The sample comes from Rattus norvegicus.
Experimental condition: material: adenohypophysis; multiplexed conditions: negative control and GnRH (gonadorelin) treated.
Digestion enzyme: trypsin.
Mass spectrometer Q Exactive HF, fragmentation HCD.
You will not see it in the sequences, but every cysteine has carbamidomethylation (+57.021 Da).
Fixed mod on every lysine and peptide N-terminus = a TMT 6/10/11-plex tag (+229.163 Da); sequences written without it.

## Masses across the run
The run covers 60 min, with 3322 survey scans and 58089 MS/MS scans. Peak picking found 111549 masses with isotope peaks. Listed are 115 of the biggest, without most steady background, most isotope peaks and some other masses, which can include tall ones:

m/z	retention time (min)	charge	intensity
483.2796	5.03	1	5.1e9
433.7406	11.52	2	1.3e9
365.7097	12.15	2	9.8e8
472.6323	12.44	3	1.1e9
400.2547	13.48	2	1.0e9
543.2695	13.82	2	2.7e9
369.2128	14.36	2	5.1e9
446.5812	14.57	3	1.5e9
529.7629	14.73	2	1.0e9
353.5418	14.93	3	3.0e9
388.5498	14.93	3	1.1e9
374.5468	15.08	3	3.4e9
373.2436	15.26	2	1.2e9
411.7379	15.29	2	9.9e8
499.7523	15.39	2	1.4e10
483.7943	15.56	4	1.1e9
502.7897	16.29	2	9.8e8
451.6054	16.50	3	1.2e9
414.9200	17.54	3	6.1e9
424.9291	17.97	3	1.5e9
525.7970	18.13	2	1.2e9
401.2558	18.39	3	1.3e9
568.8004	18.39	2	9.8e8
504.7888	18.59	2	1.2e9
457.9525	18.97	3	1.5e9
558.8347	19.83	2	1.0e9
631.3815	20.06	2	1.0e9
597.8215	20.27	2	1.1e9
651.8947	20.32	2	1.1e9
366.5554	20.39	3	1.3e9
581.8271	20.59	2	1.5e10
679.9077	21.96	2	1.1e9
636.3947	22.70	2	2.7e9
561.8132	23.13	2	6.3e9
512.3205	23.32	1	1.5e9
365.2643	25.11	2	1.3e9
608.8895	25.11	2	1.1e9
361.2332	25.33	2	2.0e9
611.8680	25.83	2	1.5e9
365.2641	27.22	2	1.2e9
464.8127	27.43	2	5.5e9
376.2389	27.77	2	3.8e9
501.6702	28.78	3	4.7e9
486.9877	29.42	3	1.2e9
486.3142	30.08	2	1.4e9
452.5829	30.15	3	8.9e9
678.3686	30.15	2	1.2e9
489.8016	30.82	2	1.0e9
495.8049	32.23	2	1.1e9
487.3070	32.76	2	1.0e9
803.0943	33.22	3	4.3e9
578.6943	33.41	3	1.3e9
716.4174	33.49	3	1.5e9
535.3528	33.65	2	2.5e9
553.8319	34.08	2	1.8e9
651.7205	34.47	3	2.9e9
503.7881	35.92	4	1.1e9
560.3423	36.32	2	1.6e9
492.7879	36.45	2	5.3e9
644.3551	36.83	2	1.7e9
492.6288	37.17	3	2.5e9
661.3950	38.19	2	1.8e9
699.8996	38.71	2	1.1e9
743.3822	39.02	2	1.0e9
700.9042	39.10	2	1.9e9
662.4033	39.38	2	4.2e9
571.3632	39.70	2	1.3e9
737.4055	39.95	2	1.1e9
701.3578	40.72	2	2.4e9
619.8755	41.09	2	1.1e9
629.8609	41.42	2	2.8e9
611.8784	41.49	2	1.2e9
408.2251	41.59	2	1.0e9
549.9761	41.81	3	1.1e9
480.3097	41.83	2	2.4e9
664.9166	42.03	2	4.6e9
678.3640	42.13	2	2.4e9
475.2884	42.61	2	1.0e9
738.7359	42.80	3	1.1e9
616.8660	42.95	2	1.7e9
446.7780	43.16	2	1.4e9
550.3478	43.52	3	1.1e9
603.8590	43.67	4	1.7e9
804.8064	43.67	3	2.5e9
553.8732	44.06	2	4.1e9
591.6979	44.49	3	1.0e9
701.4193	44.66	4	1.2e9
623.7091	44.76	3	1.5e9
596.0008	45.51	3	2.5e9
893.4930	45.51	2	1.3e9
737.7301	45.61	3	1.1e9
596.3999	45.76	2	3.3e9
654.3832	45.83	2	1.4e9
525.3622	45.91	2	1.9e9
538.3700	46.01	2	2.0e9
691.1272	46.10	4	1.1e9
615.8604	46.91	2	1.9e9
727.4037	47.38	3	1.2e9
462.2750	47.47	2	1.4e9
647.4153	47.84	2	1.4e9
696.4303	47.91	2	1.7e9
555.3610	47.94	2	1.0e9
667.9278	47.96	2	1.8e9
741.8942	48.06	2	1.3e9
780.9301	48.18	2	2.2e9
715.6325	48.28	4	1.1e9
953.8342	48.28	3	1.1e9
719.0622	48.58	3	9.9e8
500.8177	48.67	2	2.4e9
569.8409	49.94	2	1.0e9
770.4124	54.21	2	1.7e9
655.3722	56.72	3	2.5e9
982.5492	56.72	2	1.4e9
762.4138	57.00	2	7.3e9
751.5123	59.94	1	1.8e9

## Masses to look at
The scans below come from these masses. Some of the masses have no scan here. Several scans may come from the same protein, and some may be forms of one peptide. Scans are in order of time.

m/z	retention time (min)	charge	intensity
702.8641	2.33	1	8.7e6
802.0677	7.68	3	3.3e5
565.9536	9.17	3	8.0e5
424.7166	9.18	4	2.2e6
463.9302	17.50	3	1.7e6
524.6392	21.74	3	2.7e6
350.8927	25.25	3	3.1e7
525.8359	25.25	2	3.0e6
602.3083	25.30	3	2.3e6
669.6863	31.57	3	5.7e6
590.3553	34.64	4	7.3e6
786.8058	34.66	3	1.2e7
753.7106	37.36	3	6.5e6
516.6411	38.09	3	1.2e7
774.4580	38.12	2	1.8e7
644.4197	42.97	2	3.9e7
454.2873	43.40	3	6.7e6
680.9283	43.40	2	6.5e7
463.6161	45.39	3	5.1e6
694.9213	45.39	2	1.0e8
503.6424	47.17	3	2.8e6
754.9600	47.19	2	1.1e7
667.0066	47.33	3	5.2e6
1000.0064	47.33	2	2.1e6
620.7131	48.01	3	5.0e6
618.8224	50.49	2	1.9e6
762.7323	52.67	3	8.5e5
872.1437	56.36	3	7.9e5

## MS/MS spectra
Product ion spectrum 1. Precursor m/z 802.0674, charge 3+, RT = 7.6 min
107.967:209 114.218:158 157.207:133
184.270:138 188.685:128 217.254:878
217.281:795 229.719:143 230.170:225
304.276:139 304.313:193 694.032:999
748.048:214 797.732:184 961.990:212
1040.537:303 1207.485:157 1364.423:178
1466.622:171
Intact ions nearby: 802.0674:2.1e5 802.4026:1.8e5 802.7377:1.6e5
Proposed peptide: unknown

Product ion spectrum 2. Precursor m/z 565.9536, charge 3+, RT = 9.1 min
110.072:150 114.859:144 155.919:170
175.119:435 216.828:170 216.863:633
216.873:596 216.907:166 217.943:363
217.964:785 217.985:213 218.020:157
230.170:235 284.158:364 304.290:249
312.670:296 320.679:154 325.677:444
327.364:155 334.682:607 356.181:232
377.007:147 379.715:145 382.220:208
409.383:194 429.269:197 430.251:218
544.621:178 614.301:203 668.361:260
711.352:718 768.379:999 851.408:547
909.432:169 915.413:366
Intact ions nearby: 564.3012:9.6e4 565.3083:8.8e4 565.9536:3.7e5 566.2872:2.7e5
Proposed peptide: AEHTLM(ox)GPGGSTHR
Match confidence: 99%
Competing matches: none
From: ARF GTPase-activating protein GIT1 (Git1, Q9Z272)
Fragment ions: 110.07 (imm(H)); 175.12 (y1+); 230.17 (tag ion); 284.16 (b3++); 325.68 (b4-H2O++); 334.68 (b4++); 356.18 (y7++); 382.22 (b5-H2O++); 430.25 (b2+); 544.62 (p-CH4SO+++); 614.30 (y6+); 668.36 (b4+); 711.35 (y7+); 768.38 (y8+); 851.41 (y9-CH4SO+); 915.41 (y9+)

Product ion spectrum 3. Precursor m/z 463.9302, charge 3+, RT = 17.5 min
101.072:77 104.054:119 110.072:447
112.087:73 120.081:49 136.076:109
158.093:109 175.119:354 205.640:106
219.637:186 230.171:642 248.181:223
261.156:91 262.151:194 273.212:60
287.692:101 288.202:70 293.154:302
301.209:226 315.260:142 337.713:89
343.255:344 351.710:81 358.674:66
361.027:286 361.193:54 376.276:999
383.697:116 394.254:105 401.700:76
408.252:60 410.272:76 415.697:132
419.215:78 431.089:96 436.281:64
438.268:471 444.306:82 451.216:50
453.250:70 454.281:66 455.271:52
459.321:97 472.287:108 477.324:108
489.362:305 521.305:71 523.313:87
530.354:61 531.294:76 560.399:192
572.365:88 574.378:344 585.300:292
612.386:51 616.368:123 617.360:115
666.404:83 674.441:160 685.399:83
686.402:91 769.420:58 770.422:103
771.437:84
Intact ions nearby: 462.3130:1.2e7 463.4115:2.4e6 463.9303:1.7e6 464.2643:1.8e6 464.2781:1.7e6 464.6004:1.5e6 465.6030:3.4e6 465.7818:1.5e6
Proposed peptide: AHM(ox)MNAIK
Match confidence: 99%
Competing matches: none
From: EBNA1 binding protein 2 (Ebna1bp2, M0RDZ0)
Fragment ions: 104.05 (imm(M)); 110.07 (imm(H)); 219.64 (b2++); 230.17 (tag ion); 273.21 (a1+); 293.15 (b3++); 301.21 (b1+); 358.67 (b4++); 376.28 (y1+); 410.27 (a2+); 415.70 (b5++); 438.27 (b2+); 451.22 (b6++); 489.36 (y2+); 521.31 (b3-CH4SO+); 560.40 (y3+); 585.30 (b3+); 674.44 (y4+)

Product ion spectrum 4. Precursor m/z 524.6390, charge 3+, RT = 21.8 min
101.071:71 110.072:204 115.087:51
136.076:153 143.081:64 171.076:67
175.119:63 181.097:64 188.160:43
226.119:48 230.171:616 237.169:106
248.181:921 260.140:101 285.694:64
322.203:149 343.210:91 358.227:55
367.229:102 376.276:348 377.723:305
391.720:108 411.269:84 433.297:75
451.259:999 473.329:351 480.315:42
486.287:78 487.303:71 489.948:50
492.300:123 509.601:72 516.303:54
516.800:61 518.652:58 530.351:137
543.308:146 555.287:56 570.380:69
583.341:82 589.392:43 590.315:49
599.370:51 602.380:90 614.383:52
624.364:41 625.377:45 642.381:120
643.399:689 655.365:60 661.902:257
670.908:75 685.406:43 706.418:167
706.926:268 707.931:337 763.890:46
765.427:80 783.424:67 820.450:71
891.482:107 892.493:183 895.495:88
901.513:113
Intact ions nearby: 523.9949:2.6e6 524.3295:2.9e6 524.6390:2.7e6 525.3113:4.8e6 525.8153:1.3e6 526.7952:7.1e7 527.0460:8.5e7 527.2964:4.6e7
Proposed peptide: QQLQTGDPPK at M+2
Match confidence: 60%
Competing matches: none
From: Myelin transcription factor 1 (Myt1, A0ABK0LH20), if the peptide is right
Fragment ions: 101.07 (imm(Q)); 230.17 (tag ion); 237.17 (y2++); 285.69 (y3++); 343.21 (y4++); 358.23 (b1+); 376.28 (y1+); 473.33 (y2+); 486.29 (b2+); 570.38 (y3+); 599.37 (b3+); 685.41 (y4+)

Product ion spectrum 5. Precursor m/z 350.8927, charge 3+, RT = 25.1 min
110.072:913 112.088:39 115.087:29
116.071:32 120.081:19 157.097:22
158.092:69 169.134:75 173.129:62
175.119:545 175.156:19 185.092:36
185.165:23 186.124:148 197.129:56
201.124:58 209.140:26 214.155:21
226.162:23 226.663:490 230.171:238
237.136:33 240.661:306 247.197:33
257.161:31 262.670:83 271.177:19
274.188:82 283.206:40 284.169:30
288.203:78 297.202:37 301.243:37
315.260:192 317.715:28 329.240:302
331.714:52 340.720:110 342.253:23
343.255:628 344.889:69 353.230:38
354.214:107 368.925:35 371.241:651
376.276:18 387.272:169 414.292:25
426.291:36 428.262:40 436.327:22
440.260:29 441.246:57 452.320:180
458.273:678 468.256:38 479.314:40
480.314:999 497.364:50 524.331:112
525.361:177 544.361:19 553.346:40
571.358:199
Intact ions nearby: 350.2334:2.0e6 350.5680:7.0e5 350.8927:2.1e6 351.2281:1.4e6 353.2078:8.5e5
Proposed peptide: LHLSPVR
Match confidence: 99%
Competing matches: none
From: Alpha-2-macroglobulin receptor-associated protein (Lrpap1, Q99068)
Fragment ions: 110.07 (imm(H)); 112.09 (imm(R-NH3)); 157.10 (SP-CO internal); 158.09 (y1-NH3+); 169.13 (PV-CO internal); 173.13 (LS-CO internal); 175.12 (y1+); 185.09 (SP internal); 186.12 (y3++); 197.13 (PV internal); 201.12 (LS internal); 230.17 (tag ion); 240.66 (b2++); 257.16 (y2-NH3+); 274.19 (y2+); 297.20 (b3++); 315.26 (a1+); 331.71 (b4-H2O++); 340.72 (b4++); 343.26 (b1+); 344.89 (p-H2O+++); 353.23 (y3-H2O+); 354.21 (y3-NH3+); 371.24 (y3+); 440.26 (y4-H2O+); 441.25 (y4-NH3+); 452.32 (a2+); 458.27 (y4+); 480.31 (b2+); 553.35 (y5-H2O+); 571.36 (y5+)

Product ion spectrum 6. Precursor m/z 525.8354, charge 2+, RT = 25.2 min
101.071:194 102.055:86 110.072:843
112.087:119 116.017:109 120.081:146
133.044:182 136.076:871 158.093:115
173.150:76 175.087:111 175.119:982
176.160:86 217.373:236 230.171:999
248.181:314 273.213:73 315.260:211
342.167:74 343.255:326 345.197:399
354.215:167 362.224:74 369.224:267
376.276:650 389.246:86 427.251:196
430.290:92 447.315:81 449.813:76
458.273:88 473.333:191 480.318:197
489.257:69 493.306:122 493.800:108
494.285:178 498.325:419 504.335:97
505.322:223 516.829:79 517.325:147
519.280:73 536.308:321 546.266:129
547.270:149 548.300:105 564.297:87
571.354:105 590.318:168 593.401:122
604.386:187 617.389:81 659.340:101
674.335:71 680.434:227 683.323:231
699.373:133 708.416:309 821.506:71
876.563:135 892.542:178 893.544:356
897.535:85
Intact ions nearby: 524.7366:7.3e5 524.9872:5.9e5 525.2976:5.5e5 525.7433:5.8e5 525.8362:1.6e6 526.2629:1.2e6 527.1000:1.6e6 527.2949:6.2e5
The same neutral mass as scan 5, at another charge and at about the same time. Shared peaks include scan 5's b1+, b2+, y1+, y4+ and y5+.
Proposed peptide: LHLSPVR
Match confidence: 99%
Competing matches: none
From: Alpha-2-macroglobulin receptor-associated protein (Lrpap1, Q99068)
Fragment ions: 110.07 (imm(H)); 112.09 (imm(R-NH3)); 158.09 (y1-NH3+); 175.12 (y1+); 230.17 (tag ion); 315.26 (a1+); 343.26 (b1+); 354.22 (y3-NH3+); 389.25 (b5++); 458.27 (y4+); 480.32 (b2+); 516.83 (p-H2O++); 517.33 (p-NH3++); 571.35 (y5+); 593.40 (b3+); 680.43 (b4+); 708.42 (y6+); 876.56 (b6+)

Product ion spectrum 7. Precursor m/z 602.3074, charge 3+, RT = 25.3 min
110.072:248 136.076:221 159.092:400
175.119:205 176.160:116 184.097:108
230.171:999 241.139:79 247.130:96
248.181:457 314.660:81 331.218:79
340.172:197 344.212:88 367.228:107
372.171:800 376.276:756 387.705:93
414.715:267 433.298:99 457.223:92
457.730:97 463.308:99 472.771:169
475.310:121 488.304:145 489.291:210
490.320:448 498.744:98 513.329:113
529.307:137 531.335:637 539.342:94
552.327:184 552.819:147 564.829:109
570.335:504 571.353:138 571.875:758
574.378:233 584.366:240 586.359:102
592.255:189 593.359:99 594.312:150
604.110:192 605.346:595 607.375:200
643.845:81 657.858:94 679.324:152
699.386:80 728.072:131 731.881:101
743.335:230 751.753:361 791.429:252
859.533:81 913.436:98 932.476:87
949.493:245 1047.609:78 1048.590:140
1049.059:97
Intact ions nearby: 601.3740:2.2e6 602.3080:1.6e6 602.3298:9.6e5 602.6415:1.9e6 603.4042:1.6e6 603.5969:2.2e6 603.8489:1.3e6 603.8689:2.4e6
Proposed peptide: HNM(ox)DIGTWDNK
Match confidence: 99%
Competing matches: none
From: YTH domain-containing family protein (Ythdf2, Q1JU70)
Fragment ions: 110.07 (imm(H)); 159.09 (imm(W)); 230.17 (tag ion); 241.14 (b2++); 314.66 (b3++); 367.23 (b1+); 372.17 (b4++); 376.28 (y1+); 387.71 (y4-NH3++); 457.22 (b6++); 490.32 (y2+); 498.74 (b7-H2O++); 605.35 (y3+); 743.34 (b4+); 791.43 (y4+); 913.44 (b6+); 932.48 (y6-NH3+); 949.49 (y6+)

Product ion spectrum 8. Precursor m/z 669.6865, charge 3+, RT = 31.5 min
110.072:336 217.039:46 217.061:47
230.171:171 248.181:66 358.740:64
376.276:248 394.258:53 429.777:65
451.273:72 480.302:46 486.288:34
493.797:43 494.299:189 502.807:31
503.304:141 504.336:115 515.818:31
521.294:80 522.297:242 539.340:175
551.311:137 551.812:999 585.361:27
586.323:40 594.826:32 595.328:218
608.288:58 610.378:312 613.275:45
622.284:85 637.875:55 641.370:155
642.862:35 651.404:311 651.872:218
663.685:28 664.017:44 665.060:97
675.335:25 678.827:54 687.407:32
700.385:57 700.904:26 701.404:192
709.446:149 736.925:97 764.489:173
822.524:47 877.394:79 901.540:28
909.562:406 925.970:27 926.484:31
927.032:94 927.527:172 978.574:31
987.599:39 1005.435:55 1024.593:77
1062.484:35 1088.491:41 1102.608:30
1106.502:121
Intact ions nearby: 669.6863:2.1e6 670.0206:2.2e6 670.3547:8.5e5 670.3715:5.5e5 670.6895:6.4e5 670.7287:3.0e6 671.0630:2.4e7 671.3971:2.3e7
Proposed peptide: EQMGSDQTHLFQK
Match confidence: 99%
Competing matches: none
From: AVL9 cell migration associated (Avl9, A0ABK0LC07)
Fragment ions: 110.07 (imm(H)); 230.17 (tag ion); 376.28 (y1+); 451.27 (y5++); 504.34 (y2+); 613.28 (b9-H2O++); 622.28 (b9++); 651.40 (y3+); 663.69 (p-H2O+++); 664.02 (p-H2O+++ 13C); 675.34 (b4+); 678.83 (b10++); 764.49 (y4+); 877.39 (b6+); 901.54 (y5+); 1088.49 (b8-H2O+); 1106.50 (b8+)

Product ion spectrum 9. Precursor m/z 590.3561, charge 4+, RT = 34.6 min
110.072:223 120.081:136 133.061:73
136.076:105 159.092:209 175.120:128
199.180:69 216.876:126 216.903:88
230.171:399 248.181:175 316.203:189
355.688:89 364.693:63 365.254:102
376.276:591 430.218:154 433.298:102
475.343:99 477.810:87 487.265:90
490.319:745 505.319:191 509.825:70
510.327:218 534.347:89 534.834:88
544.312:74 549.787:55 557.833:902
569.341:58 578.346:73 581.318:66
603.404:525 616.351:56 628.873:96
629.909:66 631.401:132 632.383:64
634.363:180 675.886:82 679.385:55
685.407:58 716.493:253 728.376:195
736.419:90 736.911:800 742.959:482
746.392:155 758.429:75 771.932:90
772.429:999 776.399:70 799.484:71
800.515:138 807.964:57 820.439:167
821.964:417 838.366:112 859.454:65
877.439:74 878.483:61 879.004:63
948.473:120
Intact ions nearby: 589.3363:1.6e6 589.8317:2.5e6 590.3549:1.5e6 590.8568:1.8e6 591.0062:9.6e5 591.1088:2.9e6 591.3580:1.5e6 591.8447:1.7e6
Proposed peptide: AAKPGANSTTDAVLLNK
Match confidence: 99%
Competing matches: none
From: Inositol 1,4,5-trisphosphate-gated calcium channel ITPR1 (Itpr1, P29994)
Fragment ions: 230.17 (tag ion); 365.25 (b3++); 376.28 (y1+); 477.81 (b6++); 490.32 (y2+); 534.83 (b7++); 569.34 (b8-H2O++); 578.35 (b8++); 603.40 (y3+); 628.87 (b9++); 716.49 (y4+); 736.91 (b11++); 772.43 (b12++); 821.96 (b13++)

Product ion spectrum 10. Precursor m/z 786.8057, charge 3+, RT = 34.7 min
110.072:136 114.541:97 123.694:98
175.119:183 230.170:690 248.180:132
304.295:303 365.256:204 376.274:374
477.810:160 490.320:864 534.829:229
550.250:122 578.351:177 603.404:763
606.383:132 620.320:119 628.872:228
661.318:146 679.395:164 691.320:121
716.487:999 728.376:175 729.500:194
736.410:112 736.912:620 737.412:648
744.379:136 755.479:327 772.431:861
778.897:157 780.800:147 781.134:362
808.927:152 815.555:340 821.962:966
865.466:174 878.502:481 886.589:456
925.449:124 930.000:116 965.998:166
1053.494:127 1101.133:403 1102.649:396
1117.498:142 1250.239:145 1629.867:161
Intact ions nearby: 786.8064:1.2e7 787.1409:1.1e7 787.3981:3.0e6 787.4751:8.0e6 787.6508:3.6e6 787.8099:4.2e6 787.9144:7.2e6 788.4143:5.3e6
Same neutral mass as scan 9, in a different charge state and at about the same time. The peaks in common include scan 9's b9++, b11++, b12++, b13++, y1+, y2+, y3+ and y4+.
Proposed peptide: AAKPGANSTTDAVLLNK
Match confidence: 99%
Competing matches: none
From: Inositol 1,4,5-trisphosphate-gated calcium channel ITPR1 (Itpr1, P29994)
Fragment ions: 230.17 (tag ion); 365.26 (b3++); 376.27 (y1+); 477.81 (b6++); 490.32 (y2+); 534.83 (b7++); 578.35 (b8++); 603.40 (y3+); 628.87 (b9++); 679.40 (b10++); 716.49 (y4+); 729.50 (b3+); 736.91 (b11++); 737.41 (b11++ 13C); 772.43 (b12++); 780.80 (p-H2O+++); 781.13 (p-NH3+++); 815.56 (y5+); 821.96 (b13++); 878.50 (b14++); 886.59 (y6+); 1102.65 (y8+)

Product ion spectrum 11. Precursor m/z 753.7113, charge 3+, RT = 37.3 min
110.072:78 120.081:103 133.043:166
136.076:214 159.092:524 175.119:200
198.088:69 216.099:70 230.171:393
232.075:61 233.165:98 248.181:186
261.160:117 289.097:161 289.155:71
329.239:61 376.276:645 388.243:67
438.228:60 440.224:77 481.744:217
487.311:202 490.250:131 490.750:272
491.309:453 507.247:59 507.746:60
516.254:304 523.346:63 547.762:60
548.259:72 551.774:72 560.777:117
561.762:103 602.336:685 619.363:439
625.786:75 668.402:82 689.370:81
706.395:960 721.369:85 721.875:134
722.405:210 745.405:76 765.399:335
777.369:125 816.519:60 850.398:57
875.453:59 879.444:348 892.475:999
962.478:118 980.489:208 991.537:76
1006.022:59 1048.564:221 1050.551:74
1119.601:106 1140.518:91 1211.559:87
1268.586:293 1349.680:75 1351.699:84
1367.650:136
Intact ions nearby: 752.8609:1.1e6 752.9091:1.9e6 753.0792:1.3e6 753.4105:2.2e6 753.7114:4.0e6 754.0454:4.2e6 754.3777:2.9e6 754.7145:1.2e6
Proposed peptide: SAVDYNTCAGVWSQDK
Match confidence: 99%
Competing matches: none
From: YTH domain-containing family protein (Ythdf2, Q1JU70)
Fragment ions: 133.04 (imm(C(cam))); 136.08 (imm(Y)); 159.09 (imm(W)); 198.09 (NT-H2O internal); 216.10 (NT internal); 230.17 (tag ion); 232.08 (CA internal); 289.10 (CAG internal); 376.28 (y1+); 388.24 (b2+); 438.23 (y5-NH3++); 487.31 (b3+); 491.31 (y2+); 602.34 (b4+); 619.36 (y3+); 689.37 (y4-NH3+); 706.40 (y4+); 765.40 (b5+); 875.45 (y5-NH3+); 879.44 (b6+); 892.48 (y5+); 962.48 (b7-H2O+); 980.49 (b7+); 991.54 (y6+); 1048.56 (y7+); 1119.60 (y8+); 1140.52 (b8+); 1211.56 (b9+); 1268.59 (b10+); 1367.65 (b11+)

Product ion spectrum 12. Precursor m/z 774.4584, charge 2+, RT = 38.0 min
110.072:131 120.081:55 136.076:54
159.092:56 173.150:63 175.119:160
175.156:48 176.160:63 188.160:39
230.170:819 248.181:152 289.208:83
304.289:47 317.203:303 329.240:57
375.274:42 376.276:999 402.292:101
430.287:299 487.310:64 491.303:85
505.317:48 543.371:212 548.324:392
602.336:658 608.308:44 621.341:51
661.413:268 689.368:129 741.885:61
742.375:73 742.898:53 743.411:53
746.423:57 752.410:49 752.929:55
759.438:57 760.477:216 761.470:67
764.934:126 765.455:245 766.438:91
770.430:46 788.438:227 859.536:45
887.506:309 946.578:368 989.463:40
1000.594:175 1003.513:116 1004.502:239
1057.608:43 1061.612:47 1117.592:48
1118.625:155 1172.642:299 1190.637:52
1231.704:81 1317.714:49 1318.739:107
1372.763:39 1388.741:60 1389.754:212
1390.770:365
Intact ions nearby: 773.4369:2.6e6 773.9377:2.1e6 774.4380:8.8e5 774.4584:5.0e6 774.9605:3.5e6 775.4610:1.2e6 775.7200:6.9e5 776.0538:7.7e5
Proposed peptide: SIGDSVVIGDK
Match confidence: 99%
Competing matches: none
From: Inositol 1,4,5-trisphosphate-gated calcium channel ITPR1 (Itpr1, P29994)
Fragment ions: 230.17 (tag ion); 289.21 (a1+); 317.20 (b1+); 376.28 (y1+); 402.29 (a2+); 430.29 (b2+); 487.31 (b3+); 491.30 (y2+); 548.32 (y3+); 602.34 (b4+); 661.41 (y4+); 689.37 (b5+); 760.48 (y5+); 765.46 (p-H2O++); 770.43 (b6-H2O+); 788.44 (b6+); 859.54 (y6+); 887.51 (b7+); 946.58 (y7+); 1000.59 (b8+); 1057.61 (b9+); 1061.61 (y8+); 1118.63 (y9+); 1172.64 (b10+); 1231.70 (y10+)

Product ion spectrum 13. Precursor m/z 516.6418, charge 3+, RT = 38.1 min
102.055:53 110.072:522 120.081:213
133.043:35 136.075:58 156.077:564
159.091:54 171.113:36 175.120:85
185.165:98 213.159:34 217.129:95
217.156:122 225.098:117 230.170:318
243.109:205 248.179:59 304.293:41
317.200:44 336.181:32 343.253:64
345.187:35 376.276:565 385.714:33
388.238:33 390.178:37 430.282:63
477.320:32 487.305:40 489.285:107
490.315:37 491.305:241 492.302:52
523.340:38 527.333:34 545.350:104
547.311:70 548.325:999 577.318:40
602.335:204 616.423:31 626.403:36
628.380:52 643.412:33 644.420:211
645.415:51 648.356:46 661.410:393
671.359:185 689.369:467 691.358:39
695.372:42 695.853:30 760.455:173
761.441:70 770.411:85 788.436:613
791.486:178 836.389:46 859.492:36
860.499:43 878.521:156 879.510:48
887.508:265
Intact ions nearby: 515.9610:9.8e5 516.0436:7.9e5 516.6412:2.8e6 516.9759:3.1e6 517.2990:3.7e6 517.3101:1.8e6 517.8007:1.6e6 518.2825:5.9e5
The same neutral mass as scan 12, in a different charge state and at about the same time. The peaks in common include that scan's b4+, b5+, b6+, b7+, y1+, y2+, y3+ and y4+.
Proposed peptide: SIGDSVVIGDK
Match confidence: 99%
Competing matches: none
From: Inositol 1,4,5-trisphosphate-gated calcium channel ITPR1 (Itpr1, P29994)
Fragment ions: 171.11 (IG internal); 185.17 (VI-CO internal); 213.16 (VI internal); 230.17 (tag ion); 317.20 (b1+); 376.28 (y1+); 430.28 (b2+); 487.31 (b3+); 491.31 (y2+); 548.33 (y3+); 602.34 (b4+); 661.41 (y4+); 671.36 (b5-H2O+); 689.37 (b5+); 788.44 (b6+); 887.51 (b7+)

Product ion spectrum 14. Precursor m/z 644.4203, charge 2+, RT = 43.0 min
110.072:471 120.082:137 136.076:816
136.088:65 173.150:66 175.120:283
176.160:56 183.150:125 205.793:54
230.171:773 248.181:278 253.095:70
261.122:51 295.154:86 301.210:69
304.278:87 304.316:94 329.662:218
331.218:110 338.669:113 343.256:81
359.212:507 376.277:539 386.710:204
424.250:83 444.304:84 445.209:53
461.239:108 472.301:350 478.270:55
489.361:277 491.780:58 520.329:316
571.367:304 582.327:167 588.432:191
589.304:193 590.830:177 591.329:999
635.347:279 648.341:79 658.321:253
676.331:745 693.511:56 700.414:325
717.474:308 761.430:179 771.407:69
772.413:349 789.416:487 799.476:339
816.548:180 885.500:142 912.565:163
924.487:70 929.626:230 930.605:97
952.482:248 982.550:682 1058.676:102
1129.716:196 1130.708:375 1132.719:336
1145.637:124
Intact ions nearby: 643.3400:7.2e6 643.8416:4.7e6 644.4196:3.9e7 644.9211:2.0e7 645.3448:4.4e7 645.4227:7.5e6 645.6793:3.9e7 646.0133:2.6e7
Proposed peptide: ELVEVIK
Match confidence: 99%
Competing matches: none
From: Inositol 1,4,5-trisphosphate-gated calcium channel ITPR1 (Itpr1, P29994)
Fragment ions: 230.17 (tag ion); 331.22 (a1+); 359.21 (b1+); 376.28 (y1+); 444.30 (a2+); 472.30 (b2+); 489.36 (y2+); 571.37 (b3+); 588.43 (y3+); 700.41 (b4+); 717.47 (y4+); 799.48 (b5+); 816.55 (y5+); 912.57 (b6+); 929.63 (y6+)

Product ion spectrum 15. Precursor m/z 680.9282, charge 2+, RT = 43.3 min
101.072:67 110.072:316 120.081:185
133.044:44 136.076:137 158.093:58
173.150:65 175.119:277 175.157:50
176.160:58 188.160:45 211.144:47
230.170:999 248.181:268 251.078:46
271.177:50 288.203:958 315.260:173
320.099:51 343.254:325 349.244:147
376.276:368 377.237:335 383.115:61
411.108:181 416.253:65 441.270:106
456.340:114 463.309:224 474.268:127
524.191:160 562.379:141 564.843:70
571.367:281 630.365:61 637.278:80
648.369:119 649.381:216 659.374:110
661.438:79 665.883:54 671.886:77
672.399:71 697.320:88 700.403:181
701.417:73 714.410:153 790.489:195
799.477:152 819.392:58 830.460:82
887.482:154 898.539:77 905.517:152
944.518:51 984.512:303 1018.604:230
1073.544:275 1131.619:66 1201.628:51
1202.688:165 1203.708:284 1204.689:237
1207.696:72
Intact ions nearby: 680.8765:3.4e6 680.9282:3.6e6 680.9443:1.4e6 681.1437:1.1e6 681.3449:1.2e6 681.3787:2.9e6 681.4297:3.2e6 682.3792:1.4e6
Proposed peptide: IIDEVVSK
Match confidence: 99%
Competing matches: none
From: BAG family molecular chaperone regulator 2 (Bag2, B0BN74)
Fragment ions: 230.17 (tag ion); 315.26 (a1+); 343.25 (b1+); 376.28 (y1+); 456.34 (b2+); 463.31 (y2+); 562.38 (y3+); 571.37 (b3+); 661.44 (y4+); 700.40 (b4+); 790.49 (y5+); 799.48 (b5+); 898.54 (b6+); 905.52 (y6+); 1018.60 (y7+)

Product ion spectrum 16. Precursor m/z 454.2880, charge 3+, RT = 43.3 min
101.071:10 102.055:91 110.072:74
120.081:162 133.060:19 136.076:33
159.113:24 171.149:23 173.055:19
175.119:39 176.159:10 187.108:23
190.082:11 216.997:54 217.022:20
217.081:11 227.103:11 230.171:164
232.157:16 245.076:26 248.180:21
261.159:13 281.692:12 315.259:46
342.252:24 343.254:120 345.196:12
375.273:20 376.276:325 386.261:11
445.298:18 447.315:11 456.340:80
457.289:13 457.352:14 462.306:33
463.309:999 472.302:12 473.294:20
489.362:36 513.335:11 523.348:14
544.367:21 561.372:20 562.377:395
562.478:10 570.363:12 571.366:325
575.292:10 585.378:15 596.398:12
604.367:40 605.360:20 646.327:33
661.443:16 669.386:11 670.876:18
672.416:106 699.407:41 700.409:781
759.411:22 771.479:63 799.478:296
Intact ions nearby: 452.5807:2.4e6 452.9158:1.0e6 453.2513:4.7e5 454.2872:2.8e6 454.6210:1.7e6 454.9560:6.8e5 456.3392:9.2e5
The same neutral mass as scan 15, in a different charge state and at about the same time. The peaks in common include that scan's b2+, b3+, b4+, b5+, y1+, y2+, y3+ and y4+.
Proposed peptide: IIDEVVSK
Match confidence: 99%
Competing matches: none
From: BAG family molecular chaperone regulator 2 (Bag2, B0BN74)
Fragment ions: 102.06 (imm(E)); 159.11 (VS-CO internal); 187.11 (VS internal); 217.08 (DE-CO internal); 230.17 (tag ion); 232.16 (y2++); 245.08 (DE internal); 281.69 (y3++); 315.26 (a1+); 343.25 (b1+); 376.28 (y1+); 445.30 (y2-H2O+); 456.34 (b2+); 463.31 (y2+); 544.37 (y3-H2O+); 562.38 (y3+); 571.37 (b3+); 661.44 (y4+); 672.42 (a4+); 700.41 (b4+); 771.48 (a5+); 799.48 (b5+)

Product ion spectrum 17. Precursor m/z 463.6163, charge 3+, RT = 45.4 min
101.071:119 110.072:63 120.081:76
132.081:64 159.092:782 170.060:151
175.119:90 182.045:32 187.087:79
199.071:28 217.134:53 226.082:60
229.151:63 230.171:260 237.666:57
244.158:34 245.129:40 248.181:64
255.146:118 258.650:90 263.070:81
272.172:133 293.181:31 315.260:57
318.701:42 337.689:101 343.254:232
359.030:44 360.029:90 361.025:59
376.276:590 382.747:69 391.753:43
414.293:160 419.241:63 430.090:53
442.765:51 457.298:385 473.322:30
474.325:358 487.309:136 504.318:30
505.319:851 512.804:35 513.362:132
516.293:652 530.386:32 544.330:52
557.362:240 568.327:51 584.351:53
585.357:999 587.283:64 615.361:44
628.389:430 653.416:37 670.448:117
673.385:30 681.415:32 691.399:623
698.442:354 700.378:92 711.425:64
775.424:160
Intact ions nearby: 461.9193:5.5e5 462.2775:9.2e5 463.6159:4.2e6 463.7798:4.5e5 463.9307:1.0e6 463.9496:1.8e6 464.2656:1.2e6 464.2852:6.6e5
Proposed peptide: LNQLWEK
Match confidence: 99%
Competing matches: none
From: Alpha-2-macroglobulin receptor-associated protein (Lrpap1, Q99068)
Fragment ions: 101.07 (imm(Q)); 159.09 (imm(W)); 230.17 (tag ion); 244.16 (y2-H2O++); 315.26 (a1+); 337.69 (y3-NH3++); 343.25 (b1+); 376.28 (y1+); 457.30 (b2+); 487.31 (y2-H2O+); 505.32 (y2+); 557.36 (a3+); 568.33 (b3-NH3+); 585.36 (b3+); 670.45 (a4+); 673.39 (y3-H2O+); 681.42 (b4-NH3+); 691.40 (y3+); 698.44 (b4+)

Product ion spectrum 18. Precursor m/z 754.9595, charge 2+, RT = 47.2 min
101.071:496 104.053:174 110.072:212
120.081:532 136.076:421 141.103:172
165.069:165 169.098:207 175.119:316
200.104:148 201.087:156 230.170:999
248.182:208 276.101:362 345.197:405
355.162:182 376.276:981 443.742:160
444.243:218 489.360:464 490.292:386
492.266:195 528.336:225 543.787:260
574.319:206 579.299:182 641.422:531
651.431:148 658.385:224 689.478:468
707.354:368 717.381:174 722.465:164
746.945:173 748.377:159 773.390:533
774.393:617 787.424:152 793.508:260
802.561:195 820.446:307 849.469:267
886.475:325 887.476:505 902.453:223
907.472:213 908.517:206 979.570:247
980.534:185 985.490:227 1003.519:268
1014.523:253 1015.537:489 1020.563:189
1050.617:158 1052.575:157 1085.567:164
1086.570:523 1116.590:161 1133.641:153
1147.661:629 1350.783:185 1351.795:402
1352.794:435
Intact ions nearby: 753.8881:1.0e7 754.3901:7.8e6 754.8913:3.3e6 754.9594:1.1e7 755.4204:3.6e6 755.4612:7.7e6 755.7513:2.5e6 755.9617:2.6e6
Proposed peptide: DFSQISILK
Match confidence: 99%
Competing matches: none
From: AVL9 cell migration associated (Avl9, A0ABK0LC07)
Fragment ions: 101.07 (imm(Q)); 120.08 (imm(F)); 230.17 (tag ion); 345.20 (b1+); 376.28 (y1+); 489.36 (y2+); 492.27 (b2+); 579.30 (b3+); 689.48 (y4+); 707.35 (b4+); 802.56 (y5+); 820.45 (b5+); 907.47 (b6+); 1020.56 (b7+); 1133.64 (b8+)

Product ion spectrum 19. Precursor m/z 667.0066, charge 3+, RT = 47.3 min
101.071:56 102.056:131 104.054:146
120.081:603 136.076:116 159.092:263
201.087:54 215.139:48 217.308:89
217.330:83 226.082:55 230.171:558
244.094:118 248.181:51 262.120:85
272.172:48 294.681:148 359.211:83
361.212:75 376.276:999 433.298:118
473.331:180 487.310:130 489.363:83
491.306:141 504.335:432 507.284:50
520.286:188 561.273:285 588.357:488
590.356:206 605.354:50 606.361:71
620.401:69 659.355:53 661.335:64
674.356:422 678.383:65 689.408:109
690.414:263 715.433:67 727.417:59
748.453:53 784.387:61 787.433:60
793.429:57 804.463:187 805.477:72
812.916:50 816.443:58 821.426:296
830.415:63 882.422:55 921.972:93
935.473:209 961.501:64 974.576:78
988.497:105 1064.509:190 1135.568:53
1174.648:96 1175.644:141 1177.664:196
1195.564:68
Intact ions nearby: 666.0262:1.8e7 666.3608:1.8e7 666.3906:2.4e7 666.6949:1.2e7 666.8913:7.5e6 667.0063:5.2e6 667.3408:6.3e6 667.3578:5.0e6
Proposed peptide: SEDLFNEMNWQK
Match confidence: 99%
Competing matches: none
From: Inositol 1,4,5-trisphosphate-gated calcium channel ITPR1 (Itpr1, P29994)
Fragment ions: 101.07 (imm(Q)); 102.06 (imm(E)); 104.05 (imm(M)); 120.08 (imm(F)); 159.09 (imm(W)); 226.08 (NE-H2O internal); 230.17 (tag ion); 244.09 (NE internal); 262.12 (FN internal); 376.28 (y1+); 487.31 (y2-NH3+); 504.34 (y2+); 561.27 (b3+); 661.34 (p-NH3+++); 674.36 (b4+); 690.41 (y3+); 787.43 (y4-NH3+); 793.43 (a5+); 804.46 (y4+); 821.43 (b5+); 935.47 (b6+); 1064.51 (b7+)

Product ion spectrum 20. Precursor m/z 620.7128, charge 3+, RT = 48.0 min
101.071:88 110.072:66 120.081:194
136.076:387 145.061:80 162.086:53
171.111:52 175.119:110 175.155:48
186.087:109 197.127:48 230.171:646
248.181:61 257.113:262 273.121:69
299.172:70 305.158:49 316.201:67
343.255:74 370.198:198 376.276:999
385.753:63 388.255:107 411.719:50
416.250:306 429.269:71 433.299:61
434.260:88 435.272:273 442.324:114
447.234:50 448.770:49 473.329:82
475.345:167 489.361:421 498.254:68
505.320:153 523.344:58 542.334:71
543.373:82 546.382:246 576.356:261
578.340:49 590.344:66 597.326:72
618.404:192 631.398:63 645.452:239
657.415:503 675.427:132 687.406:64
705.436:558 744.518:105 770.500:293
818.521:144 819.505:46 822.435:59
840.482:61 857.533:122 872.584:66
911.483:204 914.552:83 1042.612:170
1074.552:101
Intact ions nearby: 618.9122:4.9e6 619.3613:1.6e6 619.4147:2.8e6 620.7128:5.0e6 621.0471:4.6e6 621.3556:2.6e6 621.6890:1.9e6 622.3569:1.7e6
Proposed peptide: LVTNLSGQLSELK
Match confidence: 99%
Competing matches: none
From: Inositol 1,4,5-trisphosphate-gated calcium channel ITPR1 (Itpr1, P29994)
Fragment ions: 101.07 (imm(Q)); 230.17 (tag ion); 273.12 (SGQ internal); 299.17 (GQL internal); 343.26 (b1+); 376.28 (y1+); 442.32 (b2+); 489.36 (y2+); 543.37 (b3+); 618.40 (y3+); 657.42 (b4+); 705.44 (y4+); 770.50 (b5+); 818.52 (y5+); 857.53 (b6+); 914.55 (b7+); 1042.61 (b8+)

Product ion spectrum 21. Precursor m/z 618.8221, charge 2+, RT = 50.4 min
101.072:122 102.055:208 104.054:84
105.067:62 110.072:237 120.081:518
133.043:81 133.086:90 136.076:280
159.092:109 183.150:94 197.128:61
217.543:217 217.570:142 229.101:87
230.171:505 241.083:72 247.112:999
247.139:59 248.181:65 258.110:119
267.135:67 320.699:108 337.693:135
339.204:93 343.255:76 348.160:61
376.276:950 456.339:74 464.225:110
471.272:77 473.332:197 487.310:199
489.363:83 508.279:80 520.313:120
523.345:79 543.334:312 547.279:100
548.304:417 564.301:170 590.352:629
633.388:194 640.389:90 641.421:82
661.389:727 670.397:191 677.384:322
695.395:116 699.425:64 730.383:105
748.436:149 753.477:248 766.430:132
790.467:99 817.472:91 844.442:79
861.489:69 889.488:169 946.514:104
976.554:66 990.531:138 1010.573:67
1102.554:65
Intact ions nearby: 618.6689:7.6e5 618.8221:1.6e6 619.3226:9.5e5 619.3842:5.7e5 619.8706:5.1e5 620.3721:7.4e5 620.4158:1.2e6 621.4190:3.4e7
Proposed peptide: GGGFLPMTPM
Match confidence: 55%
Competing matches: none
From: Inositol 1,4,5-trisphosphate-gated calcium channel ITPR1 (Itpr1, P29994), if the peptide is right
Fragment ions: 104.05 (imm(M)); 120.08 (imm(F)); 229.10 (y2-H2O+); 230.17 (tag ion); 247.11 (y2+); 348.16 (y3+); 520.31 (a4+); 548.30 (b4+); 661.39 (b5+); 861.49 (a7+); 889.49 (b7+); 990.53 (b8+)

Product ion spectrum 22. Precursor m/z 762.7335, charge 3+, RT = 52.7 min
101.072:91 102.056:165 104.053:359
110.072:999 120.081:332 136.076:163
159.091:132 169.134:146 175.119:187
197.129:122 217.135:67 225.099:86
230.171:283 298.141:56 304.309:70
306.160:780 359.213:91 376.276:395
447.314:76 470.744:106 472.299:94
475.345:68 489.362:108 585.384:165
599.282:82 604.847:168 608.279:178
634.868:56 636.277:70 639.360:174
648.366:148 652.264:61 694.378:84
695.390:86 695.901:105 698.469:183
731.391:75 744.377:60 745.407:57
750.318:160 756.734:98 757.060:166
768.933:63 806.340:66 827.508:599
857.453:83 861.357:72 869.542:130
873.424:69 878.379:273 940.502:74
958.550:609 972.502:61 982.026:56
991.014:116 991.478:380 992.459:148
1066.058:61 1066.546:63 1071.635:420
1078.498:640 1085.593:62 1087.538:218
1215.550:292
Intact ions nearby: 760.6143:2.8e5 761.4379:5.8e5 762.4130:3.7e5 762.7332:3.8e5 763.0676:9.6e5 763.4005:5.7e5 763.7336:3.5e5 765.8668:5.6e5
Proposed peptide: EILLEMIHSIQNSQDMR
Match confidence: 99%
Competing matches: none
From: BAG family molecular chaperone regulator 2 (Bag2, B0BN74)
Fragment ions: 101.07 (imm(Q)); 102.06 (imm(E)); 104.05 (imm(M)); 110.07 (imm(H)); 175.12 (y1+); 225.10 (HS internal); 230.17 (tag ion); 306.16 (y2+); 359.21 (b1+); 472.30 (b2+); 585.38 (b3+); 599.28 (y10-H2O++); 604.85 (b8++); 608.28 (y10++); 636.28 (y5+); 639.36 (b9-H2O++); 648.37 (b9++); 695.90 (b10-H2O++); 698.47 (b4+); 750.32 (y6+); 756.73 (p-H2O+++); 757.06 (p-NH3+++); 768.93 (b11++); 827.51 (b5+); 861.36 (y7-NH3+); 878.38 (y7+); 958.55 (b6+); 982.03 (b15-H2O++); 991.01 (b15++); 991.48 (y8+); 1071.64 (b7+); 1078.50 (y9+); 1215.55 (y10+)

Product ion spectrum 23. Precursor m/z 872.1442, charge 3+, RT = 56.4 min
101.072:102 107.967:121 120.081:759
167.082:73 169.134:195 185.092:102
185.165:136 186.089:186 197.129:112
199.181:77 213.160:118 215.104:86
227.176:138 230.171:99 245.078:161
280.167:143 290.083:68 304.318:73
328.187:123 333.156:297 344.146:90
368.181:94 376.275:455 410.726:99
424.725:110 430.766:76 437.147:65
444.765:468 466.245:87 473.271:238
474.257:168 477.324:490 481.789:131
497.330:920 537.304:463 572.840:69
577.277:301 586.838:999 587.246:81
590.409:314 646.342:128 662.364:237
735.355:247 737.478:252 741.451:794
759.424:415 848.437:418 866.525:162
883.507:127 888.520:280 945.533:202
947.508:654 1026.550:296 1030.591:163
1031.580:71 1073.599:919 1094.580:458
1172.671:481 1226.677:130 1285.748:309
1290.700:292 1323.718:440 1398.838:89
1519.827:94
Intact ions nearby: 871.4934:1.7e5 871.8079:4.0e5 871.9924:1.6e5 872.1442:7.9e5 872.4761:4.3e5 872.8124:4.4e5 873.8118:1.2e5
Proposed peptide: TM(ox)EQIVFPVPSICEFLTK at M+1
Match confidence: 99%
Competing matches: none
From: Inositol 1,4,5-trisphosphate-gated calcium channel ITPR1 (Itpr1, P29994)
Fragment ions: 101.07 (imm(Q)); 120.08 (imm(F)); 230.17 (tag ion); 376.28 (y1+); 437.15 (CEF internal); 477.32 (y2+); 590.41 (y3+); 662.36 (y9++); 735.36 (b4+); 737.48 (y4+); 848.44 (b5+); 866.53 (y5+); 883.51 (b6-CH4SO+); 947.51 (b6+); 1026.55 (y6+); 1094.58 (b7+); 1226.68 (y8+); 1290.70 (b9+); 1323.72 (y9+); 1519.83 (y11+)

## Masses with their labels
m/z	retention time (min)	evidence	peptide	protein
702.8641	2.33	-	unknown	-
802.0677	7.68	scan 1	unknown	-
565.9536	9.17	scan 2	AEHTLM(ox)GPGGSTHR	Git1
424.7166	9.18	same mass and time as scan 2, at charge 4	AEHTLM(ox)GPGGSTHR	Git1
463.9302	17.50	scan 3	AHM(ox)MNAIK	Ebna1bp2
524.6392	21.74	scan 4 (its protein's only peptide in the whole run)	QQLQTGDPPK at M+2 (uncertain)	Myt1, if the peptide is right (rests on one peptide)
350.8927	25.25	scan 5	LHLSPVR	Lrpap1
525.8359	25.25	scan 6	LHLSPVR	Lrpap1
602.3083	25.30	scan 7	HNM(ox)DIGTWDNK	Ythdf2
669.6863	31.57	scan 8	EQMGSDQTHLFQK	Avl9
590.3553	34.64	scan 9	AAKPGANSTTDAVLLNK	Itpr1
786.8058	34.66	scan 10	AAKPGANSTTDAVLLNK	Itpr1
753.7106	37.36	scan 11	SAVDYNTCAGVWSQDK	Ythdf2
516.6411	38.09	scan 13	SIGDSVVIGDK	Itpr1
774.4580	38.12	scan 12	SIGDSVVIGDK	Itpr1
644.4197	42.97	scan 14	ELVEVIK	Itpr1
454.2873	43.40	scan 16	IIDEVVSK	Bag2
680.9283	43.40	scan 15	IIDEVVSK	Bag2
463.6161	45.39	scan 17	LNQLWEK	Lrpap1
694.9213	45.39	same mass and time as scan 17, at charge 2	LNQLWEK	Lrpap1
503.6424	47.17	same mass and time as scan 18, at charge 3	DFSQISILK	Avl9
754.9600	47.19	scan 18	DFSQISILK	Avl9
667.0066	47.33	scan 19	SEDLFNEMNWQK	Itpr1
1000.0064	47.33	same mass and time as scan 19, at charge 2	SEDLFNEMNWQK	Itpr1
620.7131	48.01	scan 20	LVTNLSGQLSELK	Itpr1
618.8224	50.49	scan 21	GGGFLPMTPM (uncertain)	Itpr1, if the peptide is right
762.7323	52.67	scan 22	EILLEMIHSIQNSQDMR	Bag2
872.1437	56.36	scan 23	TM(ox)EQIVFPVPSICEFLTK at M+1	Itpr1

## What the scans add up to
- Scans 5, 6 and 17: 2 peptides of Alpha-2-macroglobulin receptor-associated protein (Lrpap1, Q99068). These scans cover residues 62-68 and 72-78 of its 360 residues.
- Scans 7 and 11: 2 peptides of YTH domain-containing family protein (Ythdf2, Q1JU70). These scans cover residues 271-281 and 475-490 of its 595 residues.
- Scans 8 and 18: 2 peptides of AVL9 cell migration associated (Avl9, A0ABK0LC07). These scans cover residues 146-154 and 349-361 of its 708 residues.
- Scans 9, 10, 12, 13, 14, 19, 20 and 23: 6 peptides of Inositol 1,4,5-trisphosphate-gated calcium channel ITPR1 (Itpr1, P29994). These scans cover residues 75-91, 171-181, 2120-2126, 2204-2221, 2247-2258 and 2708-2720 of its 2750 residues. Scan 21 may belong here too.
- Scans 15, 16 and 22: 2 peptides of BAG family molecular chaperone regulator 2 (Bag2, B0BN74). These scans cover residues 54-70 and 116-123 of its 210 residues.